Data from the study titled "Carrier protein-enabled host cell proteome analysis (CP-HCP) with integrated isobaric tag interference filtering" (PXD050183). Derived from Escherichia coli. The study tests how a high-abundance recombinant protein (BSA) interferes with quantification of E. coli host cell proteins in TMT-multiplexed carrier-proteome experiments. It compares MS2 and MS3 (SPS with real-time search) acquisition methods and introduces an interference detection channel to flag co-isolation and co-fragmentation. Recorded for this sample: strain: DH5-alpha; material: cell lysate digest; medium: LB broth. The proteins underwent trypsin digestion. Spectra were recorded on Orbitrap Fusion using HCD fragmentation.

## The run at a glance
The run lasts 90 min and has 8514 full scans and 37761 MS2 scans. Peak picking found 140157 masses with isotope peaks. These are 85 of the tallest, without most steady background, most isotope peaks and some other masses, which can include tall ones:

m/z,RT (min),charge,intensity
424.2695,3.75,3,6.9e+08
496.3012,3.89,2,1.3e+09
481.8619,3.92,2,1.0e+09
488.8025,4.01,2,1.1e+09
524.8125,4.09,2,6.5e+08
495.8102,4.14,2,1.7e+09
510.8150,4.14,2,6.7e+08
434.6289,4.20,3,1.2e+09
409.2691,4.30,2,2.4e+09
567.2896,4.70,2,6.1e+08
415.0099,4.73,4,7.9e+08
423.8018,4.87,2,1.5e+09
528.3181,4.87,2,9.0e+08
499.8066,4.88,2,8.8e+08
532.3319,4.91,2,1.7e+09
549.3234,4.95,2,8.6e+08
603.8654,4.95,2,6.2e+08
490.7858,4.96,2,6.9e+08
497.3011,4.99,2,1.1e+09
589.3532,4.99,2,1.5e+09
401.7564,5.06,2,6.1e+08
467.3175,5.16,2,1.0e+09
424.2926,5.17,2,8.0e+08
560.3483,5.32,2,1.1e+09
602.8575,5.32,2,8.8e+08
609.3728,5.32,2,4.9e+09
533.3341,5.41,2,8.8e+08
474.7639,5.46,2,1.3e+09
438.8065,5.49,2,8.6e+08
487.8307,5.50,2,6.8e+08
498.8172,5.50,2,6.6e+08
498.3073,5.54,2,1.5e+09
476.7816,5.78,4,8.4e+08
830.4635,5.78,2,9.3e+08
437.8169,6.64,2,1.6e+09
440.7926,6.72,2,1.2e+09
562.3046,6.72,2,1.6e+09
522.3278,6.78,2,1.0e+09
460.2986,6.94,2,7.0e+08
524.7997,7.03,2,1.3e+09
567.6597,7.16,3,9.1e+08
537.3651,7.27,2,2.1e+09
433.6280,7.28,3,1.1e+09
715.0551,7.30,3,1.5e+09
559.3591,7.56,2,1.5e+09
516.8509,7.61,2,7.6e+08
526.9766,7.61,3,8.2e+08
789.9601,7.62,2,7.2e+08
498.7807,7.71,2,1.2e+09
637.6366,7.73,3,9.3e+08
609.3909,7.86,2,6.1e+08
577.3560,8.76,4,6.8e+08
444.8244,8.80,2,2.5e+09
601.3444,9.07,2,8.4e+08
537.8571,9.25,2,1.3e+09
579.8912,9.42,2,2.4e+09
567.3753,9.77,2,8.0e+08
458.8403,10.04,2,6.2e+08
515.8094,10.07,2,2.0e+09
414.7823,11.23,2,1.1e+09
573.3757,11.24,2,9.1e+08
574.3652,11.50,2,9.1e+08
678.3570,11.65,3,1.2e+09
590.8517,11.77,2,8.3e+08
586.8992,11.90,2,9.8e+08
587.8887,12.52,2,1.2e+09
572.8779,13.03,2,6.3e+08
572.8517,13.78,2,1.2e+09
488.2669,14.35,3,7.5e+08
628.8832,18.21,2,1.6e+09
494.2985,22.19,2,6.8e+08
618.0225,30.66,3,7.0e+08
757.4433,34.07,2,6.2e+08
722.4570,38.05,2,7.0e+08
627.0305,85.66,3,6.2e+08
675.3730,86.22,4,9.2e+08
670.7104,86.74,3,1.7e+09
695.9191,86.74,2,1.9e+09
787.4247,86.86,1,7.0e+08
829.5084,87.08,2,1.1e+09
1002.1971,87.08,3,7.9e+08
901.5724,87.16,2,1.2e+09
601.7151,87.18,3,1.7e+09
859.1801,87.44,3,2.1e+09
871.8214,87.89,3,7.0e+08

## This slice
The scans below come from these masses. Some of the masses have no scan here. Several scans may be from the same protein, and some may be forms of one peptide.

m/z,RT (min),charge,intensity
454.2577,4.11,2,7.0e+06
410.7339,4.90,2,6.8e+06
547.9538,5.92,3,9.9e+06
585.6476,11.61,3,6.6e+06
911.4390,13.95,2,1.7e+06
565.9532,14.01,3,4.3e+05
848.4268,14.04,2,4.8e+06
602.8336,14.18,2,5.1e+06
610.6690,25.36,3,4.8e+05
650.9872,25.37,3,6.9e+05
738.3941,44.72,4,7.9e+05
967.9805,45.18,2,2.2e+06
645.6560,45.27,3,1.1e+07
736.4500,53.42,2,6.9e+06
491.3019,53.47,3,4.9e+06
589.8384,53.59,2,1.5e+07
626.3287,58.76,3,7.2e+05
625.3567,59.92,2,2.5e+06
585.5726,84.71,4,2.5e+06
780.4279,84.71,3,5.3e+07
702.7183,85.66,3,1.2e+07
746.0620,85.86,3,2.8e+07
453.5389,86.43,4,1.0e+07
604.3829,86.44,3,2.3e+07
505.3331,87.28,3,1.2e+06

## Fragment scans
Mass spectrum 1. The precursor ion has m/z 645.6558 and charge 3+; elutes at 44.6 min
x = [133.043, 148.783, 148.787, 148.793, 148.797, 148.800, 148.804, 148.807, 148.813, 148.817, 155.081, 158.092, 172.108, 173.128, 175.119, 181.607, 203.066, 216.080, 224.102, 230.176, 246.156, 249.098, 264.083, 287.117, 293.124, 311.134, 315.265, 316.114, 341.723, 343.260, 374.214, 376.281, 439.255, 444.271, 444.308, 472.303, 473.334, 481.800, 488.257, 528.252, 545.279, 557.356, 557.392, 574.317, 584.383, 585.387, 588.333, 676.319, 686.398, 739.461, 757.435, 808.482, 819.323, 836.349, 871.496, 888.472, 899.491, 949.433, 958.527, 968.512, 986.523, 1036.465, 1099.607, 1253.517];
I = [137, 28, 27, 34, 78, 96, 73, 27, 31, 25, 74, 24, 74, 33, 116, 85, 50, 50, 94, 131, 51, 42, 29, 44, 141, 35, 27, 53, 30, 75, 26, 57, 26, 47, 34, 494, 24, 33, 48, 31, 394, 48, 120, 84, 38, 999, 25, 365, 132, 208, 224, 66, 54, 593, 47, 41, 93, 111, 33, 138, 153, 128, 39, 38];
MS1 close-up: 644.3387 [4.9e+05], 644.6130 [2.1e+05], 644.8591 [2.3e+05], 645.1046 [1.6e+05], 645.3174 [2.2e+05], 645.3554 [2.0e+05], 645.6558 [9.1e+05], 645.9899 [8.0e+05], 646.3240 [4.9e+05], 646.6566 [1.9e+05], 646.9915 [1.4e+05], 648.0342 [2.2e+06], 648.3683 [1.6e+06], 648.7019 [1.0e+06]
Sequence: [+229.1629]-IEIPGC[+57.0215]SLC[+57.0215]MGNQAR (0.99)
Source protein: Aconitate hydratase B (acnB, P36683)
Peak annotations:
y7	836.349
y5	545.279
y6	676.319
b5	739.461
b7	986.523
b7-H2O	968.512
imm(C(cam))	133.043
y9	1036.465
y1	175.119
y8	949.433
b6	899.491
int PG	155.081
y7-NH3	819.323
y2	246.156
y4	488.257
a6	871.496
b8	1099.607
y11	1253.517
a7	958.527
y5-NH3	528.252
y3	374.214
y1-NH3	158.092

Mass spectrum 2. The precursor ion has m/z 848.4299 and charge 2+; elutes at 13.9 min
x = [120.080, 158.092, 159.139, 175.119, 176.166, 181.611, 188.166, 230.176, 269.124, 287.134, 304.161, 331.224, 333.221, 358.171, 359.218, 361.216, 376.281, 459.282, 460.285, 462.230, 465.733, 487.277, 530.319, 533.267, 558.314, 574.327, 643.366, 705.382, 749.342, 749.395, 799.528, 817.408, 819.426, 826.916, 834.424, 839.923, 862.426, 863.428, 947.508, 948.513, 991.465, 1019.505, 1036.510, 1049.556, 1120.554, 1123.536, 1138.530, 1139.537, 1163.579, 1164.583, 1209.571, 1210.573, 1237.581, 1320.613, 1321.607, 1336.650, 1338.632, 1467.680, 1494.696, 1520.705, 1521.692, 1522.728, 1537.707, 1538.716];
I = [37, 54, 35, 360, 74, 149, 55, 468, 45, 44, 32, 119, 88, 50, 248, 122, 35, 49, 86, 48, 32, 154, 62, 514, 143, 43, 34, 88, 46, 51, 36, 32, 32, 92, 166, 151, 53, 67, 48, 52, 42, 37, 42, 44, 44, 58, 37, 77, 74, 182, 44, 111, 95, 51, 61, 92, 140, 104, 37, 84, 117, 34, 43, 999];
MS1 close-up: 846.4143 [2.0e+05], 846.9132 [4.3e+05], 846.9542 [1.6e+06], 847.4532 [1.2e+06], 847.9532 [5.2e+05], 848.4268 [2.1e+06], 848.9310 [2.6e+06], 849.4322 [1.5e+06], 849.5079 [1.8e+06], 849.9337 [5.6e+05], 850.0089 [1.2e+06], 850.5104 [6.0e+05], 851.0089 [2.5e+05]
Sequence: [+229.1629]-EQAFELTDASAER (0.99)
Source protein: Aconitate hydratase B (acnB, P36683)
Peak annotations:
y5	533.267
y1	175.119
b1	359.218
b5	834.424
b2	487.277
b3	558.314
a1	331.224
b4	705.382
b8	1163.579
a3	530.319
y12-NH3 isotope	1321.607
y1-NH3	158.092
y8	862.426
b6 isotope	948.513
y12-NH3	1320.613
y3-NH3	358.171
a2	459.282
b6	947.508
y4	462.230
y7	749.342
y2-NH3	287.134
y11	1209.571
y9	991.465
y10	1138.530
imm(F)	120.080
y2	304.161

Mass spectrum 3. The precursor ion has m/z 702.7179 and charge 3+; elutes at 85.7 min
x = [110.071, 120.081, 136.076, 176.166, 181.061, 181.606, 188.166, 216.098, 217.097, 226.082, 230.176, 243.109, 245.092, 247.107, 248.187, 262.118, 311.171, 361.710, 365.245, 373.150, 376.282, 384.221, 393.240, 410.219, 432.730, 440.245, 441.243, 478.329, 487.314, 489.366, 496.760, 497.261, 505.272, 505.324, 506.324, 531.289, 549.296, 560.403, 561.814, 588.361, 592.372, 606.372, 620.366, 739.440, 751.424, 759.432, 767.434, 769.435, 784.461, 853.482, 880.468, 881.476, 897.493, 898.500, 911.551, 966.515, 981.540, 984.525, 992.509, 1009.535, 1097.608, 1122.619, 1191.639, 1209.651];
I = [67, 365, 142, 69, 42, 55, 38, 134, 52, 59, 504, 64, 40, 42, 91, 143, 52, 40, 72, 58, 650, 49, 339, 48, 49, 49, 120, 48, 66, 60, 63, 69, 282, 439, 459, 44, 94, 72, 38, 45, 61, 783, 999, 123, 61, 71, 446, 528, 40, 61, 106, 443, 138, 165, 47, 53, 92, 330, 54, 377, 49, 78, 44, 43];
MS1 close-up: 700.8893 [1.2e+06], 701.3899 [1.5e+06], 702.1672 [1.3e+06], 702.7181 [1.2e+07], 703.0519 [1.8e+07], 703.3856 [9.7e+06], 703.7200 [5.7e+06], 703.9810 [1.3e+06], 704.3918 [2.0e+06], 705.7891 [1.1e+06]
Sequence: [+229.1629]-YLNFNQLSQYTEK[+229.1629] (0.99)
Source protein: Aconitate hydratase B (acnB, P36683)
Peak annotations:
b3	620.366
y3	606.372
y1	376.282
y4	769.435
b2	506.324
b4	767.434
b5	881.476
y2	505.324
b6	1009.535
imm(F)	120.081
b1	393.240
y6	984.525
int NF	262.118
imm(Y)	136.076
y5	897.493
int SQ	216.098
a4	739.440
y5-NH3	880.468
a6	981.540
b7	1122.619
a1	365.245
y2-H2O	487.314
int NQ	243.109
a3	592.372
a5	853.482
y4-H2O	751.424
b6-NH3	992.509
y6-H2O	966.515
y7	1097.608
y5-H2O 2+	440.245
a2	478.329
y3-H2O	588.361
b8-H2O	1191.639
b8	1209.651

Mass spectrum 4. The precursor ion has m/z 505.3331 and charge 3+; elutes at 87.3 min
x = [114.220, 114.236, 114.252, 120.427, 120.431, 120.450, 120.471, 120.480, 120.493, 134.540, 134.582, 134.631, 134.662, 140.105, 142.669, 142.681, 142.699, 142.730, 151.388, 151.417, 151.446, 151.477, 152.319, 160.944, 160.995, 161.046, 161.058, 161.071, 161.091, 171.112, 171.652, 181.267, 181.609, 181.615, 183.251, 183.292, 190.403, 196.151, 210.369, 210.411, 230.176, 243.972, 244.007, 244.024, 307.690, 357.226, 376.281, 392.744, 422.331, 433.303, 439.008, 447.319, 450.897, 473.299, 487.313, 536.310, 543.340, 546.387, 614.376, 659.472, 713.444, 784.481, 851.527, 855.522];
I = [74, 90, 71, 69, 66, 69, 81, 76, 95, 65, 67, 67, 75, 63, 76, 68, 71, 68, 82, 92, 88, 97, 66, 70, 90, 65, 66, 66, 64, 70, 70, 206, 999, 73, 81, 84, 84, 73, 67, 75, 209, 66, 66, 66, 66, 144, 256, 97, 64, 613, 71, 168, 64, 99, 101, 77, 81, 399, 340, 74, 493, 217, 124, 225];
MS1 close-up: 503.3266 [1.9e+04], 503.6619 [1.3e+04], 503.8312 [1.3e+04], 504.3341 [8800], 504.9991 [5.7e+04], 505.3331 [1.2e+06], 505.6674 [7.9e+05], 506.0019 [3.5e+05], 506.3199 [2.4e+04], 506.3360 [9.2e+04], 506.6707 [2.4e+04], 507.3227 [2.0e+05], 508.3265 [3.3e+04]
Sequence: [+229.1629]-ELAAVAALIGK[+229.1629] (0.99)
Source protein: Aconitate hydratase B (acnB, P36683)
Peak annotations:
y2	433.303
b5	713.444
y3	546.387
b4	614.376
y1	376.281
b7	855.522
b6	784.481
b3	543.340
y4	659.472

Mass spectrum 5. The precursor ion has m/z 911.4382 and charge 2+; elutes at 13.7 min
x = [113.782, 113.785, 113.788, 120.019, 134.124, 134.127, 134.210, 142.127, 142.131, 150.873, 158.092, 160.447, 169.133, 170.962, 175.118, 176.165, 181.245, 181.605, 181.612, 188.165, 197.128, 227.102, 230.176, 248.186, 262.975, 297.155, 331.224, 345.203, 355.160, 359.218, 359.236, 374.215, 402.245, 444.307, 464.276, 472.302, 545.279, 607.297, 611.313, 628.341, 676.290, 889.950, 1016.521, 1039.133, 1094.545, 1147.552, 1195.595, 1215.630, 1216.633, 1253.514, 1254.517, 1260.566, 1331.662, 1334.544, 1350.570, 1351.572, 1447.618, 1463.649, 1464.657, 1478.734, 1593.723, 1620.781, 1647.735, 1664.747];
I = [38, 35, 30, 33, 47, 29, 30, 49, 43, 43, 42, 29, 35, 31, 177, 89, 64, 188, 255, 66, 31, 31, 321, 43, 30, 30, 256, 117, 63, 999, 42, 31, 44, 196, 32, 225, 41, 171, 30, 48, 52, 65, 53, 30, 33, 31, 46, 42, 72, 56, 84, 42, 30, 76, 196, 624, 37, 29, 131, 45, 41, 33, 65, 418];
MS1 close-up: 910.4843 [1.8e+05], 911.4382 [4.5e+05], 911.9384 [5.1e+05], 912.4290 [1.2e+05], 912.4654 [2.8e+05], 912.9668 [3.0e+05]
Against scan 1, the neutral mass is about 113.08 Da lighter. Recurring here: scan 1's y1, y3, y5 and y11.
Sequence: [+229.1629]-EIPGC[+57.0215]SLC[+57.0215]MGNQAR (0.75)
Source protein: Aconitate hydratase B (acnB, P36683), if the peptide is right
Peak annotations:
b1	359.218
a1	331.224
b2	472.302
a2	444.307
y12	1350.570
y1	175.118
y11 isotope	1254.517
b13	1647.735
y11	1253.514
y1-NH3	158.092
y5	545.279
y3	374.215
y13	1463.649

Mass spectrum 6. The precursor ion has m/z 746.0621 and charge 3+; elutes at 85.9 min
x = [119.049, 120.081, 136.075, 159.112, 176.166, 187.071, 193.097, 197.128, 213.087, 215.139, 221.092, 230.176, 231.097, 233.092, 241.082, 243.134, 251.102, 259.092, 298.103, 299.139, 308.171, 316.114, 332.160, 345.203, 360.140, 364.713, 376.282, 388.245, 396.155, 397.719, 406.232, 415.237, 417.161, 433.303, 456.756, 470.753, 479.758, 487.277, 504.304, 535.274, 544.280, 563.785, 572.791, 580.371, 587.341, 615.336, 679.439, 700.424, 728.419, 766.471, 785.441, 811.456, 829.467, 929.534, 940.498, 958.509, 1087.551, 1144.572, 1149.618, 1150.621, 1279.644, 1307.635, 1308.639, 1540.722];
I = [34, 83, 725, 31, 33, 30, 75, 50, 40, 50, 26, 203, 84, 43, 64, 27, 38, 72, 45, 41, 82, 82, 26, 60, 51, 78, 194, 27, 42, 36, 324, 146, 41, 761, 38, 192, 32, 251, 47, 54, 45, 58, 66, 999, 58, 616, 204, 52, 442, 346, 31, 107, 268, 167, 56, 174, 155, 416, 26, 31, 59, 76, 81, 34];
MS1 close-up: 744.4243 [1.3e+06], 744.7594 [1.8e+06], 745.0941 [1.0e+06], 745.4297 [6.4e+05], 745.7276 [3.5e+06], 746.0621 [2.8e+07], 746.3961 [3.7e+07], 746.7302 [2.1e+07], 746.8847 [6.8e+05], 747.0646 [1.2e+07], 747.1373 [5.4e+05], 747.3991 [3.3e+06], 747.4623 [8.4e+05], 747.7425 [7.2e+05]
Sequence: [+229.1629]-DAAQLTEEGYYSVFGK[+229.1629] (0.99)
Source protein: Aconitate hydratase B (acnB, P36683)
Peak annotations:
y3	580.371
y2	433.303
imm(Y)	136.075
b4	615.336
b5	728.419
b9	1144.572
y5	766.471
b6	829.467
b3	487.277
y4	679.439
y1	376.282
b7	958.509
y6	929.534
b8	1087.551
b6-H2O	811.456
int TE	231.097
imm(F)	120.081
int EEG	316.114
b10 isotope	1308.639
b10	1307.635
int GY-CO	193.097
int EE	259.092
int EE-H2O	241.082
b1	345.203
a10	1279.644
a4	587.341
b7-H2O	940.498
a5	700.424
int TEE	360.140
int LT-H2O	197.128
int LT	215.139
int EEG-H2O	298.103
int YS-H2O	233.092
int TEEG	417.161
int TE-H2O	213.087
y6-NH3 2+	456.756
int YS	251.102
b12-NH3	1540.722
y8 isotope	1150.621
int EG	187.071
a2	388.245
int GY	221.092
y8	1149.618

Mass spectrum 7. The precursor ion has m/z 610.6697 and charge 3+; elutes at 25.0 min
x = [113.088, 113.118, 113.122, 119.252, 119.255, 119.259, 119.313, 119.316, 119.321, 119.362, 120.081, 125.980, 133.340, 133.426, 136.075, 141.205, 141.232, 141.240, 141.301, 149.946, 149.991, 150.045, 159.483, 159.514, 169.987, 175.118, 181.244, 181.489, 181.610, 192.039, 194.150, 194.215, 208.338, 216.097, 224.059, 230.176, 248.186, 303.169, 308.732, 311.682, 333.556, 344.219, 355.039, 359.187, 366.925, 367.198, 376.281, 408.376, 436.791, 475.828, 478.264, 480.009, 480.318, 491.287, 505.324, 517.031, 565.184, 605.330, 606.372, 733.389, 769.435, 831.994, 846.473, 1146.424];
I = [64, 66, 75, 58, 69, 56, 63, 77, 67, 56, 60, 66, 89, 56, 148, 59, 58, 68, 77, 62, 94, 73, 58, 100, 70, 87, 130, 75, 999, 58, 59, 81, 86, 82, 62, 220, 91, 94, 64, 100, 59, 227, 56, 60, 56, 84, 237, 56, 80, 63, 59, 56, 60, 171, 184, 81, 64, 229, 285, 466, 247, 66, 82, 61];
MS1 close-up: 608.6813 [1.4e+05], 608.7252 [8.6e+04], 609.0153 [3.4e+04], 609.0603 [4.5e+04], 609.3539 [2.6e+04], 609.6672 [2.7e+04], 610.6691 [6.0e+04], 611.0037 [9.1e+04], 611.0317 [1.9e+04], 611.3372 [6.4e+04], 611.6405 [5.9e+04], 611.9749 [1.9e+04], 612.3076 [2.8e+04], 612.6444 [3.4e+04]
Compared with scan 3, the neutral mass is about 276.14 Da lighter. Shared peaks include scan 3's y1, y2, y3 and y4. Moved by the same mass: scan 3's b3 to 344.219 (b1 here), b4 to 491.287 (b2 here), b5 to 605.330 (b3 here), b6 to 733.389 (b4 here), b7 to 846.473 (b5 here).
Sequence: [+229.1629]-NFNQLSQYTEK[+229.1629] (0.99)
Source protein: Aconitate hydratase B (acnB, P36683)
Peak annotations:
b4	733.389
y3	606.372
y4	769.435
y1	376.281
b3	605.330
b1	344.219
y2	505.324
b2	491.287
imm(Y)	136.075
b5	846.473
imm(F)	120.081

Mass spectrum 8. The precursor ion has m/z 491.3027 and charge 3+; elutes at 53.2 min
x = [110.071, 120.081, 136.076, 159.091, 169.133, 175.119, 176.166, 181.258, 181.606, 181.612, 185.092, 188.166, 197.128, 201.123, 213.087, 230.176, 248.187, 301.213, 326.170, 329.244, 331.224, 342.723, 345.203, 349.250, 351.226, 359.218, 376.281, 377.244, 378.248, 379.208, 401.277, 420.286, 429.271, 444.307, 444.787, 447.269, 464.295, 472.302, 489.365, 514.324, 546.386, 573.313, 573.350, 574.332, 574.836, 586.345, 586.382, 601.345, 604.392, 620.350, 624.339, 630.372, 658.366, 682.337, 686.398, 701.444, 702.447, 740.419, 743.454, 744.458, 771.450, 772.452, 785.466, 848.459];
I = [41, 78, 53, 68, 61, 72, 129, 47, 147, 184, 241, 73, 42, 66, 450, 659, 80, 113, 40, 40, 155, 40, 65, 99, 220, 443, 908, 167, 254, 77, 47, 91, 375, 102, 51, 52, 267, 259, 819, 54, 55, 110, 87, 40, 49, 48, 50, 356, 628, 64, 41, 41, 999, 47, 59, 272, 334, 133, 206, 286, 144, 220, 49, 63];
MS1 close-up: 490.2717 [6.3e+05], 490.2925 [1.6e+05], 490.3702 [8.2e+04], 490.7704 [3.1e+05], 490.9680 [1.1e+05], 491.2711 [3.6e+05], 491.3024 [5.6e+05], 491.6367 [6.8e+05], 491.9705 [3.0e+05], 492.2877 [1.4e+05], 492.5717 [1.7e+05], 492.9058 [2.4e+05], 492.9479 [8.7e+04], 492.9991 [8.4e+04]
Sequence: [+229.1629]-EIEGLPDLK[+229.1629] (0.99)
Source protein: Aconitate hydratase B (acnB, P36683)
Peak annotations:
b4	658.366
y1	376.281
y2	489.365
y3	604.392
int PD	213.087
b1	359.218
b3	601.345
y4	701.444
b2	472.302
int PD-CO	185.092
y4 2+	351.226
a5	743.454
a1	331.224
b5	771.450
a2	444.307
a3	573.350
y3-H2O	586.382
a4	630.372

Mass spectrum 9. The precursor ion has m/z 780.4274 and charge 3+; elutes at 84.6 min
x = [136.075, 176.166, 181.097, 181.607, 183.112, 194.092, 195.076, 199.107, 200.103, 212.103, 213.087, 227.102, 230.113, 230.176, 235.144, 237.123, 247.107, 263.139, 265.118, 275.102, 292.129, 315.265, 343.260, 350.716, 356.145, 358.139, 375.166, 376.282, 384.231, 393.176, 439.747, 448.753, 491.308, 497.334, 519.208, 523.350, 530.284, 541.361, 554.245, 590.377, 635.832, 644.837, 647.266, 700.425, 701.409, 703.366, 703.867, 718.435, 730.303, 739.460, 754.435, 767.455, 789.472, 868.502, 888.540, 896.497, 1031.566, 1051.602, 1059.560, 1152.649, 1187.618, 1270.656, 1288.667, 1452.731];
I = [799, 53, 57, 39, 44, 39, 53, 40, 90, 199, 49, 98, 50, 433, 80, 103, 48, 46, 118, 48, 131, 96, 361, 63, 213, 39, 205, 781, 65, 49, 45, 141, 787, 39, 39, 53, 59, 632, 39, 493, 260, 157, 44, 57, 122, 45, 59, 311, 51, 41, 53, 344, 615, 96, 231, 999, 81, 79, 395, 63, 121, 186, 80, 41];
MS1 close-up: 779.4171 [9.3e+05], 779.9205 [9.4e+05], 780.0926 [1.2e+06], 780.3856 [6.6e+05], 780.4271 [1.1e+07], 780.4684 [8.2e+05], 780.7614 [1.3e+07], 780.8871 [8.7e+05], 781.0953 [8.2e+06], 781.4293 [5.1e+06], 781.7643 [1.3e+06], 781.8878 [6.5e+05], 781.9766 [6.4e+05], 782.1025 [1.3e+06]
Sequence: [+229.1629]-LPTPEEYQTYVAQVDK[+229.1629] (0.99)
Source protein: Aconitate hydratase B (acnB, P36683)
Peak annotations:
b6	896.497
imm(Y)	136.075
y2	491.308
y1	376.282
b3	541.361
y5	789.472
y3	590.377
b7	1059.560
b1	343.260
b5	767.455
y4	718.435
y6	888.540
int PEE	356.145
int YQT-H2O	375.166
int QT-H2O	212.103
b9-H2O	1270.656
int YQ	292.129
y4-NH3	701.409
b8	1187.618
int TY	265.118
int TY-CO	237.123
int PE	227.102
a1	315.265
a6	868.502
int AQ	200.103
a7	1031.566
b9	1288.667
int YV-CO	235.144
y7	1051.602
y4-H2O 2+	350.716
y8	1152.649
int PT-H2O	181.097
y4-H2O	700.425
b3-H2O	523.350
int QT	230.113
int YQT	393.176
int TY-H2O	247.107
int YV	263.139
a5	739.460
int PT	199.107
int PEEY	519.208
int PTPEE	554.245

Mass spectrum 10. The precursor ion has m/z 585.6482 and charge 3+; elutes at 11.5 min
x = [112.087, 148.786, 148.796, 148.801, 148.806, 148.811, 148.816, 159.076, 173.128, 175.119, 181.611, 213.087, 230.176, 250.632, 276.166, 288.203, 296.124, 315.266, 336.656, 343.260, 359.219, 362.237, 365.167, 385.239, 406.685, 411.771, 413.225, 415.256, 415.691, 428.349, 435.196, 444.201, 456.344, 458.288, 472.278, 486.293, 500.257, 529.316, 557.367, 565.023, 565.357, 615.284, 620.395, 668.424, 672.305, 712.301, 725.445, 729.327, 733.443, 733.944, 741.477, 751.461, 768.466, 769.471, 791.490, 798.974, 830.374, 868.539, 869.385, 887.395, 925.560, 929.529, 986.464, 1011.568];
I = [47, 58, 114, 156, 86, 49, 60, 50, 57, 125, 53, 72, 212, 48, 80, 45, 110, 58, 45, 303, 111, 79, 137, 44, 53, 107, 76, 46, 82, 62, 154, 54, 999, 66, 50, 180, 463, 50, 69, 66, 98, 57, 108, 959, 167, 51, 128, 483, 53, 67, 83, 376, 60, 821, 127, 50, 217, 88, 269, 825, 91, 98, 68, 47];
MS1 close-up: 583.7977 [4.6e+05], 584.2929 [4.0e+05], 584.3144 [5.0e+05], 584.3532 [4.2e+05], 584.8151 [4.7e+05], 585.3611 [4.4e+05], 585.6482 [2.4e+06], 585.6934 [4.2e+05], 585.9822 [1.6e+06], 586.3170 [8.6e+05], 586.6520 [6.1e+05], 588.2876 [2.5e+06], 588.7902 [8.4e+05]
Sequence: [+229.1629]-LLPDTVGTGGDSHTR (0.99)
Source protein: Aconitate hydratase B (acnB, P36683)
Peak annotations:
b4	668.424
y9	887.395
b5	769.471
y7	729.327
y4	500.257
b5-H2O	751.461
y9-H2O	869.385
y8	830.374
y6	672.305
y9-H2O 2+	435.196
y7 2+	365.167
y1	175.119
b7	925.560
b6	868.539
y8 2+	415.691
y2	276.166
y3	413.225
int PD	213.087
y10	986.464
y5	615.284
y9 2+	444.201
y8-H2O 2+	406.685
y7-NH3	712.301
int GT	159.076
y4 2+	250.632
imm(R-NH3)	112.087
y6 2+	336.656

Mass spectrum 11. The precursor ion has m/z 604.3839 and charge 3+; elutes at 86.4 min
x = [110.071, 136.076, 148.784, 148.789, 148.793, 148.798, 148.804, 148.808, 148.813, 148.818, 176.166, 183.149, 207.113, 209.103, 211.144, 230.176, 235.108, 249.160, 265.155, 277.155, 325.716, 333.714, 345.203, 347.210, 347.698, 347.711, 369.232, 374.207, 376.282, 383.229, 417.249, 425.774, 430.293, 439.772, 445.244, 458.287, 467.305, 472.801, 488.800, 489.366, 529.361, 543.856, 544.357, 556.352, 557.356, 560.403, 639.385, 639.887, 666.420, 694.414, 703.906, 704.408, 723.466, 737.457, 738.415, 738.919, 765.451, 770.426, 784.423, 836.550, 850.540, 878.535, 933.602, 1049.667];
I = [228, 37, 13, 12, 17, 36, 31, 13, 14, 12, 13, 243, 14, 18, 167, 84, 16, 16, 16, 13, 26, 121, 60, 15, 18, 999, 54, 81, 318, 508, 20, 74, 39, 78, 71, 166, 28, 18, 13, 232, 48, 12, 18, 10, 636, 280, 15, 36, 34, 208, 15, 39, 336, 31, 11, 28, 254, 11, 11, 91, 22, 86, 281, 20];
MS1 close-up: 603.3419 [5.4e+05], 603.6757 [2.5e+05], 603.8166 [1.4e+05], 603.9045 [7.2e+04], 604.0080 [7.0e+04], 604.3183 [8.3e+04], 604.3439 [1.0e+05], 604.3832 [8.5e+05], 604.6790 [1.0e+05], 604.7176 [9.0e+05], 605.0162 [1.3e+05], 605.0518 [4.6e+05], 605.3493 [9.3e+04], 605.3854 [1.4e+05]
Sequence: [+229.1629]-DLVHAIPLYAIK[+229.1629] (0.99)
Source protein: Aconitate hydratase B (acnB, P36683)
Peak annotations:
b4 2+	347.711
b3	557.356
b5 2+	383.229
y4	723.466
y1	376.282
y6	933.602
y3	560.403
b5	765.451
int IP-CO	183.149
y2	489.366
imm(H)	110.071
b4	694.414
int IP	211.144
b2	458.287
y5	836.550
b6	878.535
b6 2+	439.772
b1	345.203
a3	529.361
a2	430.293
imm(Y)	136.076
a4	666.420
a5	737.457
y6 2+	467.305
a6	850.540
int HA	209.103
int YA	235.108
int LY-CO	249.160
int YA-CO	207.113
int LY	277.155

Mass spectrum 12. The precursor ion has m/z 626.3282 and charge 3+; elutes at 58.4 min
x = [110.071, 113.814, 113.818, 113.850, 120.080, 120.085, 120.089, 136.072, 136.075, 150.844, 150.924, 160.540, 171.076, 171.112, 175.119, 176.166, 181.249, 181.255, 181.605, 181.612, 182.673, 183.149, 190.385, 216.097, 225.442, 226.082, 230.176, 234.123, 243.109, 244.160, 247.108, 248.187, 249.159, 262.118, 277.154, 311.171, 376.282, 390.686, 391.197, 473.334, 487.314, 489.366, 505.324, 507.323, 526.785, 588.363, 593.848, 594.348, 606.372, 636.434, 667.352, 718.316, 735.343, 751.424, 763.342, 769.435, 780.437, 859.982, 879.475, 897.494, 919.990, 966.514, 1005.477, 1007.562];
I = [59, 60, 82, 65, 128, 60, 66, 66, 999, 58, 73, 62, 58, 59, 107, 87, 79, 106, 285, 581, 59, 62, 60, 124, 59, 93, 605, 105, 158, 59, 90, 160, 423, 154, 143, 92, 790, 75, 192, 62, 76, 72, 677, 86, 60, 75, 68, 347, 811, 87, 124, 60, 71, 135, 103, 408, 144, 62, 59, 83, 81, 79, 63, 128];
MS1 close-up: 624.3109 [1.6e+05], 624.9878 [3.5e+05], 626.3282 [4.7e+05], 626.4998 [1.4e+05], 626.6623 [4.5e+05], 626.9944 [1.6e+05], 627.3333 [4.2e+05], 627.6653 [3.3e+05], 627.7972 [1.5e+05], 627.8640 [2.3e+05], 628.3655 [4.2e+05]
Relative to scan 3, this peptide measures about 229.17 Da lighter. Recurring here: that scan's y1, y2, y3, y4 and y5. Moved by the same mass: scan 3's b2 to 277.154, b3 to 391.197.
Sequence: YLNFNQLSQYTEK[+229.1629] (0.99)
Source protein: Aconitate hydratase B (acnB, P36683)
Peak annotations:
imm(Y)	136.075
y3	606.372
y1	376.282
y2	505.324
a2	249.159
y4	769.435
b3	391.197
int NQ	243.109
int NF	262.118
b2	277.154
y4-H2O	751.424
imm(F)	120.080
int SQ	216.097
int NF-CO	234.123
b6-NH3	763.342
y5	897.494
y6-H2O	966.514
y2-H2O	487.314
y3-H2O	588.363
y2-H2O 2+	244.160
y5-H2O	879.475

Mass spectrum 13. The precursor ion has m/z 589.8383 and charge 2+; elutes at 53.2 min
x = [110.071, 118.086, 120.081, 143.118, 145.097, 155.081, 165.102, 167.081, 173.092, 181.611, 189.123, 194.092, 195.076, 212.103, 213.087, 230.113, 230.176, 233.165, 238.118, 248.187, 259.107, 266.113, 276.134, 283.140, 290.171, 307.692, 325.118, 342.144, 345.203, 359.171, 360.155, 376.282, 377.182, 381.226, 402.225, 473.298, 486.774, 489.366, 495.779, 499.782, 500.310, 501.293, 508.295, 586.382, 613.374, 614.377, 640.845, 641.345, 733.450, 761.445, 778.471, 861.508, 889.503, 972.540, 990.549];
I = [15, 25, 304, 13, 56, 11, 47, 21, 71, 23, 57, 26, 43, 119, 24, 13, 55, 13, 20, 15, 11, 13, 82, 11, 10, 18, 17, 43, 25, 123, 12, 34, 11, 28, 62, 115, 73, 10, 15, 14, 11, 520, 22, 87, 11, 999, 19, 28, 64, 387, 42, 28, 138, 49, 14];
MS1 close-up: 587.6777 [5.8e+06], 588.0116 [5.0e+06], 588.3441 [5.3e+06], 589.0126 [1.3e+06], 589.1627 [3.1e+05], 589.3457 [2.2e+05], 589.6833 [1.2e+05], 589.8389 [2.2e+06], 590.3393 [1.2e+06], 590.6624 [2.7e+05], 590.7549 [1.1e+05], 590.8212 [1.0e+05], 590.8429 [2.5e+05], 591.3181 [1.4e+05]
Sequence: [+229.1629]-DGVIFQTAV (0.99)
Source protein: Aconitate hydratase B (acnB, P36683)
Peak annotations:
b4	614.377
b3	501.293
b5	761.445
imm(F)	120.081
b6	889.503
int FQT-H2O	359.171
int QT-H2O	212.103
a3	473.298
a4	586.382
int FQ	276.134
int TA	173.092
a5	733.450
b2	402.225
y2	189.123
int TA-CO	145.097
b7-H2O	972.540
a6	861.508
b1	345.203
y1	118.086
b7	990.549
int QT	230.113
int FQT	377.182
int TA-H2O	155.081
y3	290.171

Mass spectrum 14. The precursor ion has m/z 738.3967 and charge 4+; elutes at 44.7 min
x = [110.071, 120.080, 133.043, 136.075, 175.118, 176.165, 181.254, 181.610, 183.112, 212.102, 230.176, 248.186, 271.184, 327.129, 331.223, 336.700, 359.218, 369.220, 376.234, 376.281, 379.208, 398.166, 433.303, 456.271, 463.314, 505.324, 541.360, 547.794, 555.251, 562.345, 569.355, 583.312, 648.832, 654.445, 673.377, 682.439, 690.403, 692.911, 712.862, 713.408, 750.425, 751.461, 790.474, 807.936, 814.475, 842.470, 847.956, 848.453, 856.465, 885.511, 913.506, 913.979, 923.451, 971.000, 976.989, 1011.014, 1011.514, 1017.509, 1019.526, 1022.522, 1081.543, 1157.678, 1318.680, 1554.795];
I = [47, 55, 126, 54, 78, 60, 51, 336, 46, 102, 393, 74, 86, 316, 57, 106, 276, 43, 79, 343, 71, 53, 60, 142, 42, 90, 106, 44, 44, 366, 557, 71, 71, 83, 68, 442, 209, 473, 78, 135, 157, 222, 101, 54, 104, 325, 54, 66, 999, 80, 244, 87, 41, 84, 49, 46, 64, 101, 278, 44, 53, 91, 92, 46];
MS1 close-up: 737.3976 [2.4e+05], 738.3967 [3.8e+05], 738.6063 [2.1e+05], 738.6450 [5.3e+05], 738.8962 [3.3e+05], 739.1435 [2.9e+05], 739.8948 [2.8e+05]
Sequence: [+229.1629]-EPILC[+57.0215]APNDPDDARPLSAVQGEK[+229.1629] (0.99)
Source protein: Aconitate hydratase B (acnB, P36683)
Peak annotations:
y14 2+	856.465
b3	569.355
y11 2+	692.911
b4	682.439
y3	562.345
y1	376.281
b5	842.470
int PND	327.129
y17 2+	1019.526
b1	359.218
b6	913.506
y4	690.403
y12 2+	750.425
b2	456.271
imm(C(cam))	133.043
a3	541.360
y4-H2O 2+	336.700
a5	814.475
int PN	212.102
b10-H2O	1318.680
y9	1157.678
y2	505.324
y15 2+	913.979
y16 2+	971.000
a4	654.445
a6	885.511
y4-NH3	673.377
y14-NH3 2+ isotope	848.453
y17-NH3 2+ isotope	1011.514
a1	331.223
y13 2+	807.936
y14-NH3 2+	847.956
b18 2+	1081.543
int APND	398.166
y17-NH3 2+	1011.014

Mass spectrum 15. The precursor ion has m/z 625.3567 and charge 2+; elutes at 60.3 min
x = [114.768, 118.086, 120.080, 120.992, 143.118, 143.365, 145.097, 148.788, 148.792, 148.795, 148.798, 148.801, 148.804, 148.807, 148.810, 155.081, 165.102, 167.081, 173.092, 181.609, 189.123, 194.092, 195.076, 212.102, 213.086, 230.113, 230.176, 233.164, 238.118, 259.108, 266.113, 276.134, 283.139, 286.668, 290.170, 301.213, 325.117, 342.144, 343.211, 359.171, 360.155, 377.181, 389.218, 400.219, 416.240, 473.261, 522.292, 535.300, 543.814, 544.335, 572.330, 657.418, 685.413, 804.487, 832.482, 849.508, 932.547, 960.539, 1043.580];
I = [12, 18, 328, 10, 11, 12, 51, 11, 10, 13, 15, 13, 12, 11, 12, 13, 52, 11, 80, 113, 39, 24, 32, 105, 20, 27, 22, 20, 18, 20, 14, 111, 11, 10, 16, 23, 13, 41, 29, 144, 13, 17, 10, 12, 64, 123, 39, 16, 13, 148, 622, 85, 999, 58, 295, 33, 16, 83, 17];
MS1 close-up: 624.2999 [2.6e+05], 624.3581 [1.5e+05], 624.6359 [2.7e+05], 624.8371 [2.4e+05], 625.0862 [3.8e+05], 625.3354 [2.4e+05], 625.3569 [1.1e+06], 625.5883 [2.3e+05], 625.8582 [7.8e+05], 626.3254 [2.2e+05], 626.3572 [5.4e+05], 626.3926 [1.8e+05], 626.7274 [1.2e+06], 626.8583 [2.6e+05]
Compared with scan 13, the neutral mass is about 71.04 Da heavier. Recurring here: scan 13's y1, y2 and y3. Shifted by that mass: scan 13's b1 to 416.240 (b2 here), b2 to 473.261 (b3 here), b3 to 572.330 (b4 here), b4 to 685.413 (b5 here), b5 to 832.482 (b6 here).
Sequence: [+229.1629]-ADGVIFQTAV (0.99)
Source protein: Aconitate hydratase B (acnB, P36683)
Peak annotations:
b5	685.413
b4	572.330
imm(F)	120.080
b6	832.482
a4	544.335
b3	473.261
int FQ	276.134
int QT-H2O	212.102
a5	657.418
b7	960.539
int TA	173.092
b2	416.240
a6	804.487
int TA-CO	145.097
y2	189.123
int QT	230.113
b1	301.213
y1	118.086
b8-H2O	1043.580
a7	932.547
y3	290.170
int TA-H2O	155.081
y4-H2O	400.219
int IFQ	389.218

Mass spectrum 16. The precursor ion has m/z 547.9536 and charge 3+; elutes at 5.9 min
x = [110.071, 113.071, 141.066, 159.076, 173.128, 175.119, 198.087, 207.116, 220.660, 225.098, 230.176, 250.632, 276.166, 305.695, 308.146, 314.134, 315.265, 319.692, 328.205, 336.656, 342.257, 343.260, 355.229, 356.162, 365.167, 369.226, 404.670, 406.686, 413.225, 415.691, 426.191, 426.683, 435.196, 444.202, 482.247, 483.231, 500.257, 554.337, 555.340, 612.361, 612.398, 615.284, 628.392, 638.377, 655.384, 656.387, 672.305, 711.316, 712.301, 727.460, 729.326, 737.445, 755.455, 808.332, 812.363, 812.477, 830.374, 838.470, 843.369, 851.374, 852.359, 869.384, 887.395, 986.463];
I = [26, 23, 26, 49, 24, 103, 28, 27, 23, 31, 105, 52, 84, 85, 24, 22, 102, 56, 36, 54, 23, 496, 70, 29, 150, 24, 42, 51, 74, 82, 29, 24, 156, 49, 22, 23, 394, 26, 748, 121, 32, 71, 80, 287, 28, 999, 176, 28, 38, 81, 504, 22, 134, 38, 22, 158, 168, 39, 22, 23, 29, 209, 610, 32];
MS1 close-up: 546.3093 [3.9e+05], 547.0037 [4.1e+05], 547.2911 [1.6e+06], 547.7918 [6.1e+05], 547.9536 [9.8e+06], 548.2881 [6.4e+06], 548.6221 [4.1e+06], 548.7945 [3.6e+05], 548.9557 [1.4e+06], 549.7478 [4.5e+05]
Relative to scan 10, this peptide measures about 113.08 Da lighter. The peaks in common include that scan's y6 2+, y7, y7 2+, y8, y8 2+, y9, y9 2+ and y10. Moved by the same mass: that scan's b5 to 656.387 (b4 here), b6 to 755.455 (b5 here), b7 to 812.477 (b6 here).
Sequence: [+229.1629]-LPDTVGTGGDSHTR (0.99)
Source protein: Aconitate hydratase B (acnB, P36683)
Peak annotations:
b4	656.387
y9	887.395
y7	729.326
y4	500.257
b4-H2O	638.377
y9-H2O	869.384
y6	672.305
y8	830.374
b6	812.477
y9-H2O 2+	435.196
y7 2+	365.167
b5	755.455
y1	175.119
y2	276.166
y8 2+	415.691
y3	413.225
y5	615.284
y6 2+	336.656
y4 2+	250.632
y8-H2O 2+	406.686
int GT	159.076
y9 2+	444.202
y7-NH3	712.301
y10	986.463
int SH	225.098
y7-H2O 2+	356.162
y7-H2O	711.316
y3 2+	207.116
int GT-H2O	141.066
imm(H)	110.071
y5 2+	308.146
y4-NH3	483.231
y8-H2O	812.363
int PDT	314.134
y4-H2O	482.247
b5-H2O	737.445

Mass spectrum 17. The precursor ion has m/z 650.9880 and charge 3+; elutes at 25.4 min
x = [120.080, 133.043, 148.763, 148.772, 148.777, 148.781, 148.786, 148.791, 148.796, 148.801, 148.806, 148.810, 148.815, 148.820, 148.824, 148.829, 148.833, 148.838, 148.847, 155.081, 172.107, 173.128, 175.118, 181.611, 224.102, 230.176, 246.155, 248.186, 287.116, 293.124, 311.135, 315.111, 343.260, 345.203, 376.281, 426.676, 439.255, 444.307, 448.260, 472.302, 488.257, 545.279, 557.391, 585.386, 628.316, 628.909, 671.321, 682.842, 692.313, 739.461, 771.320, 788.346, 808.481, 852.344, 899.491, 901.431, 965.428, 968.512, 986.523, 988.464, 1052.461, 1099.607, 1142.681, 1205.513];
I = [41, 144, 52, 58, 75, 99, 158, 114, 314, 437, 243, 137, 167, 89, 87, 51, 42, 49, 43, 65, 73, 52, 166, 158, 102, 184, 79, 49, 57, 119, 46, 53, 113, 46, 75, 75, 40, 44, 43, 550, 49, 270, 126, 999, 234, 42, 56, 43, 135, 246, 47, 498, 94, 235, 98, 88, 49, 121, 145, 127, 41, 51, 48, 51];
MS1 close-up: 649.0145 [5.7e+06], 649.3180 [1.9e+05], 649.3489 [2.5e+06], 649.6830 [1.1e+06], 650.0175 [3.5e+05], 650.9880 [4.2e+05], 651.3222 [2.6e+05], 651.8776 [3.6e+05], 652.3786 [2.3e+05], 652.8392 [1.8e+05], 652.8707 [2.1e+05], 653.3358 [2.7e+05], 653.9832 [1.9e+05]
Against scan 1, this peptide measures about 16.00 Da heavier. Recurring here: that scan's b5, b6, b7, b8, y1, y2, y4 and y5. Moved by the same mass: that scan's y6 to 692.313, y7 to 852.344, y8 to 965.428, y9 to 1052.461.
Sequence: [+229.1629]-IEIPGC[+57.0215]SLC[+57.0215]M[+15.9949]GNQAR (0.99)
Source protein: Aconitate hydratase B (acnB, P36683)
Peak annotations:
b3	585.386
b2	472.302
y7-CH4SO	788.346
y5	545.279
b5	739.461
y7	852.344
y6-CH4SO	628.316
y1	175.118
b7	986.523
imm(C(cam))	133.043
y6	692.313
y9-CH4SO	988.464
a3	557.391
b7-H2O	968.512
b1	343.260
b6	899.491
y8-CH4SO	901.431
y2	246.155
y7 2+	426.676
int PG	155.081
int PGC[+57.0215]	315.111
y11-CH4SO	1205.513
b8	1099.607
y4	488.257
y8	965.428
a2	444.307
y9	1052.461

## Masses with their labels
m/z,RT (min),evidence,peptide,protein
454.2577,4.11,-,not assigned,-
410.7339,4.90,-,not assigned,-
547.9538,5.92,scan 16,[+229.1629]-LPDTVGTGGDSHTR,acnB
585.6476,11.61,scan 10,[+229.1629]-LLPDTVGTGGDSHTR,acnB
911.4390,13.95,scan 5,[+229.1629]-EIPGC[+57.0215]SLC[+57.0215]MGNQAR (uncertain),"acnB, if the peptide is right"
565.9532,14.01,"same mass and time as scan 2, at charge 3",[+229.1629]-EQAFELTDASAER,acnB
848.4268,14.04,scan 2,[+229.1629]-EQAFELTDASAER,acnB
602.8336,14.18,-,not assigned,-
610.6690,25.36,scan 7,[+229.1629]-NFNQLSQYTEK[+229.1629],acnB
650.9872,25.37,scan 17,[+229.1629]-IEIPGC[+57.0215]SLC[+57.0215]M[+15.9949]GNQAR,acnB
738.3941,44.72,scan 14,[+229.1629]-EPILC[+57.0215]APNDPDDARPLSAVQGEK[+229.1629],acnB
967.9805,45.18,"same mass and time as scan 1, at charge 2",[+229.1629]-IEIPGC[+57.0215]SLC[+57.0215]MGNQAR,acnB
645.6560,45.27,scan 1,[+229.1629]-IEIPGC[+57.0215]SLC[+57.0215]MGNQAR,acnB
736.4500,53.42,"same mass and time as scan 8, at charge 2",[+229.1629]-EIEGLPDLK[+229.1629],acnB
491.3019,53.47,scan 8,[+229.1629]-EIEGLPDLK[+229.1629],acnB
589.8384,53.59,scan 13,[+229.1629]-DGVIFQTAV,acnB
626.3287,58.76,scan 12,YLNFNQLSQYTEK[+229.1629],acnB
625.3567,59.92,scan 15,[+229.1629]-ADGVIFQTAV,acnB
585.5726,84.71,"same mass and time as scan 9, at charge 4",[+229.1629]-LPTPEEYQTYVAQVDK[+229.1629],acnB
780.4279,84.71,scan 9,[+229.1629]-LPTPEEYQTYVAQVDK[+229.1629],acnB
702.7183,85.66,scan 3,[+229.1629]-YLNFNQLSQYTEK[+229.1629],acnB
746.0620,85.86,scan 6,[+229.1629]-DAAQLTEEGYYSVFGK[+229.1629],acnB
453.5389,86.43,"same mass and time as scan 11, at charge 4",[+229.1629]-DLVHAIPLYAIK[+229.1629],acnB
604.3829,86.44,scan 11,[+229.1629]-DLVHAIPLYAIK[+229.1629],acnB
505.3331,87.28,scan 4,[+229.1629]-ELAAVAALIGK[+229.1629],acnB

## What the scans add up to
- Scans 1, 2, 3, 4, 6, 7, 8, 9, 10, 11, 12, 13, 14, 15, 16 and 17: 14 peptides of Aconitate hydratase B (acnB, P36683). These scans cover residues 487-501, 548-559, 580-588, 590-602, 679-701, 744-759, 764-778, 809-835 and 843-865 of its 865 residues. Scan 5 may belong here too.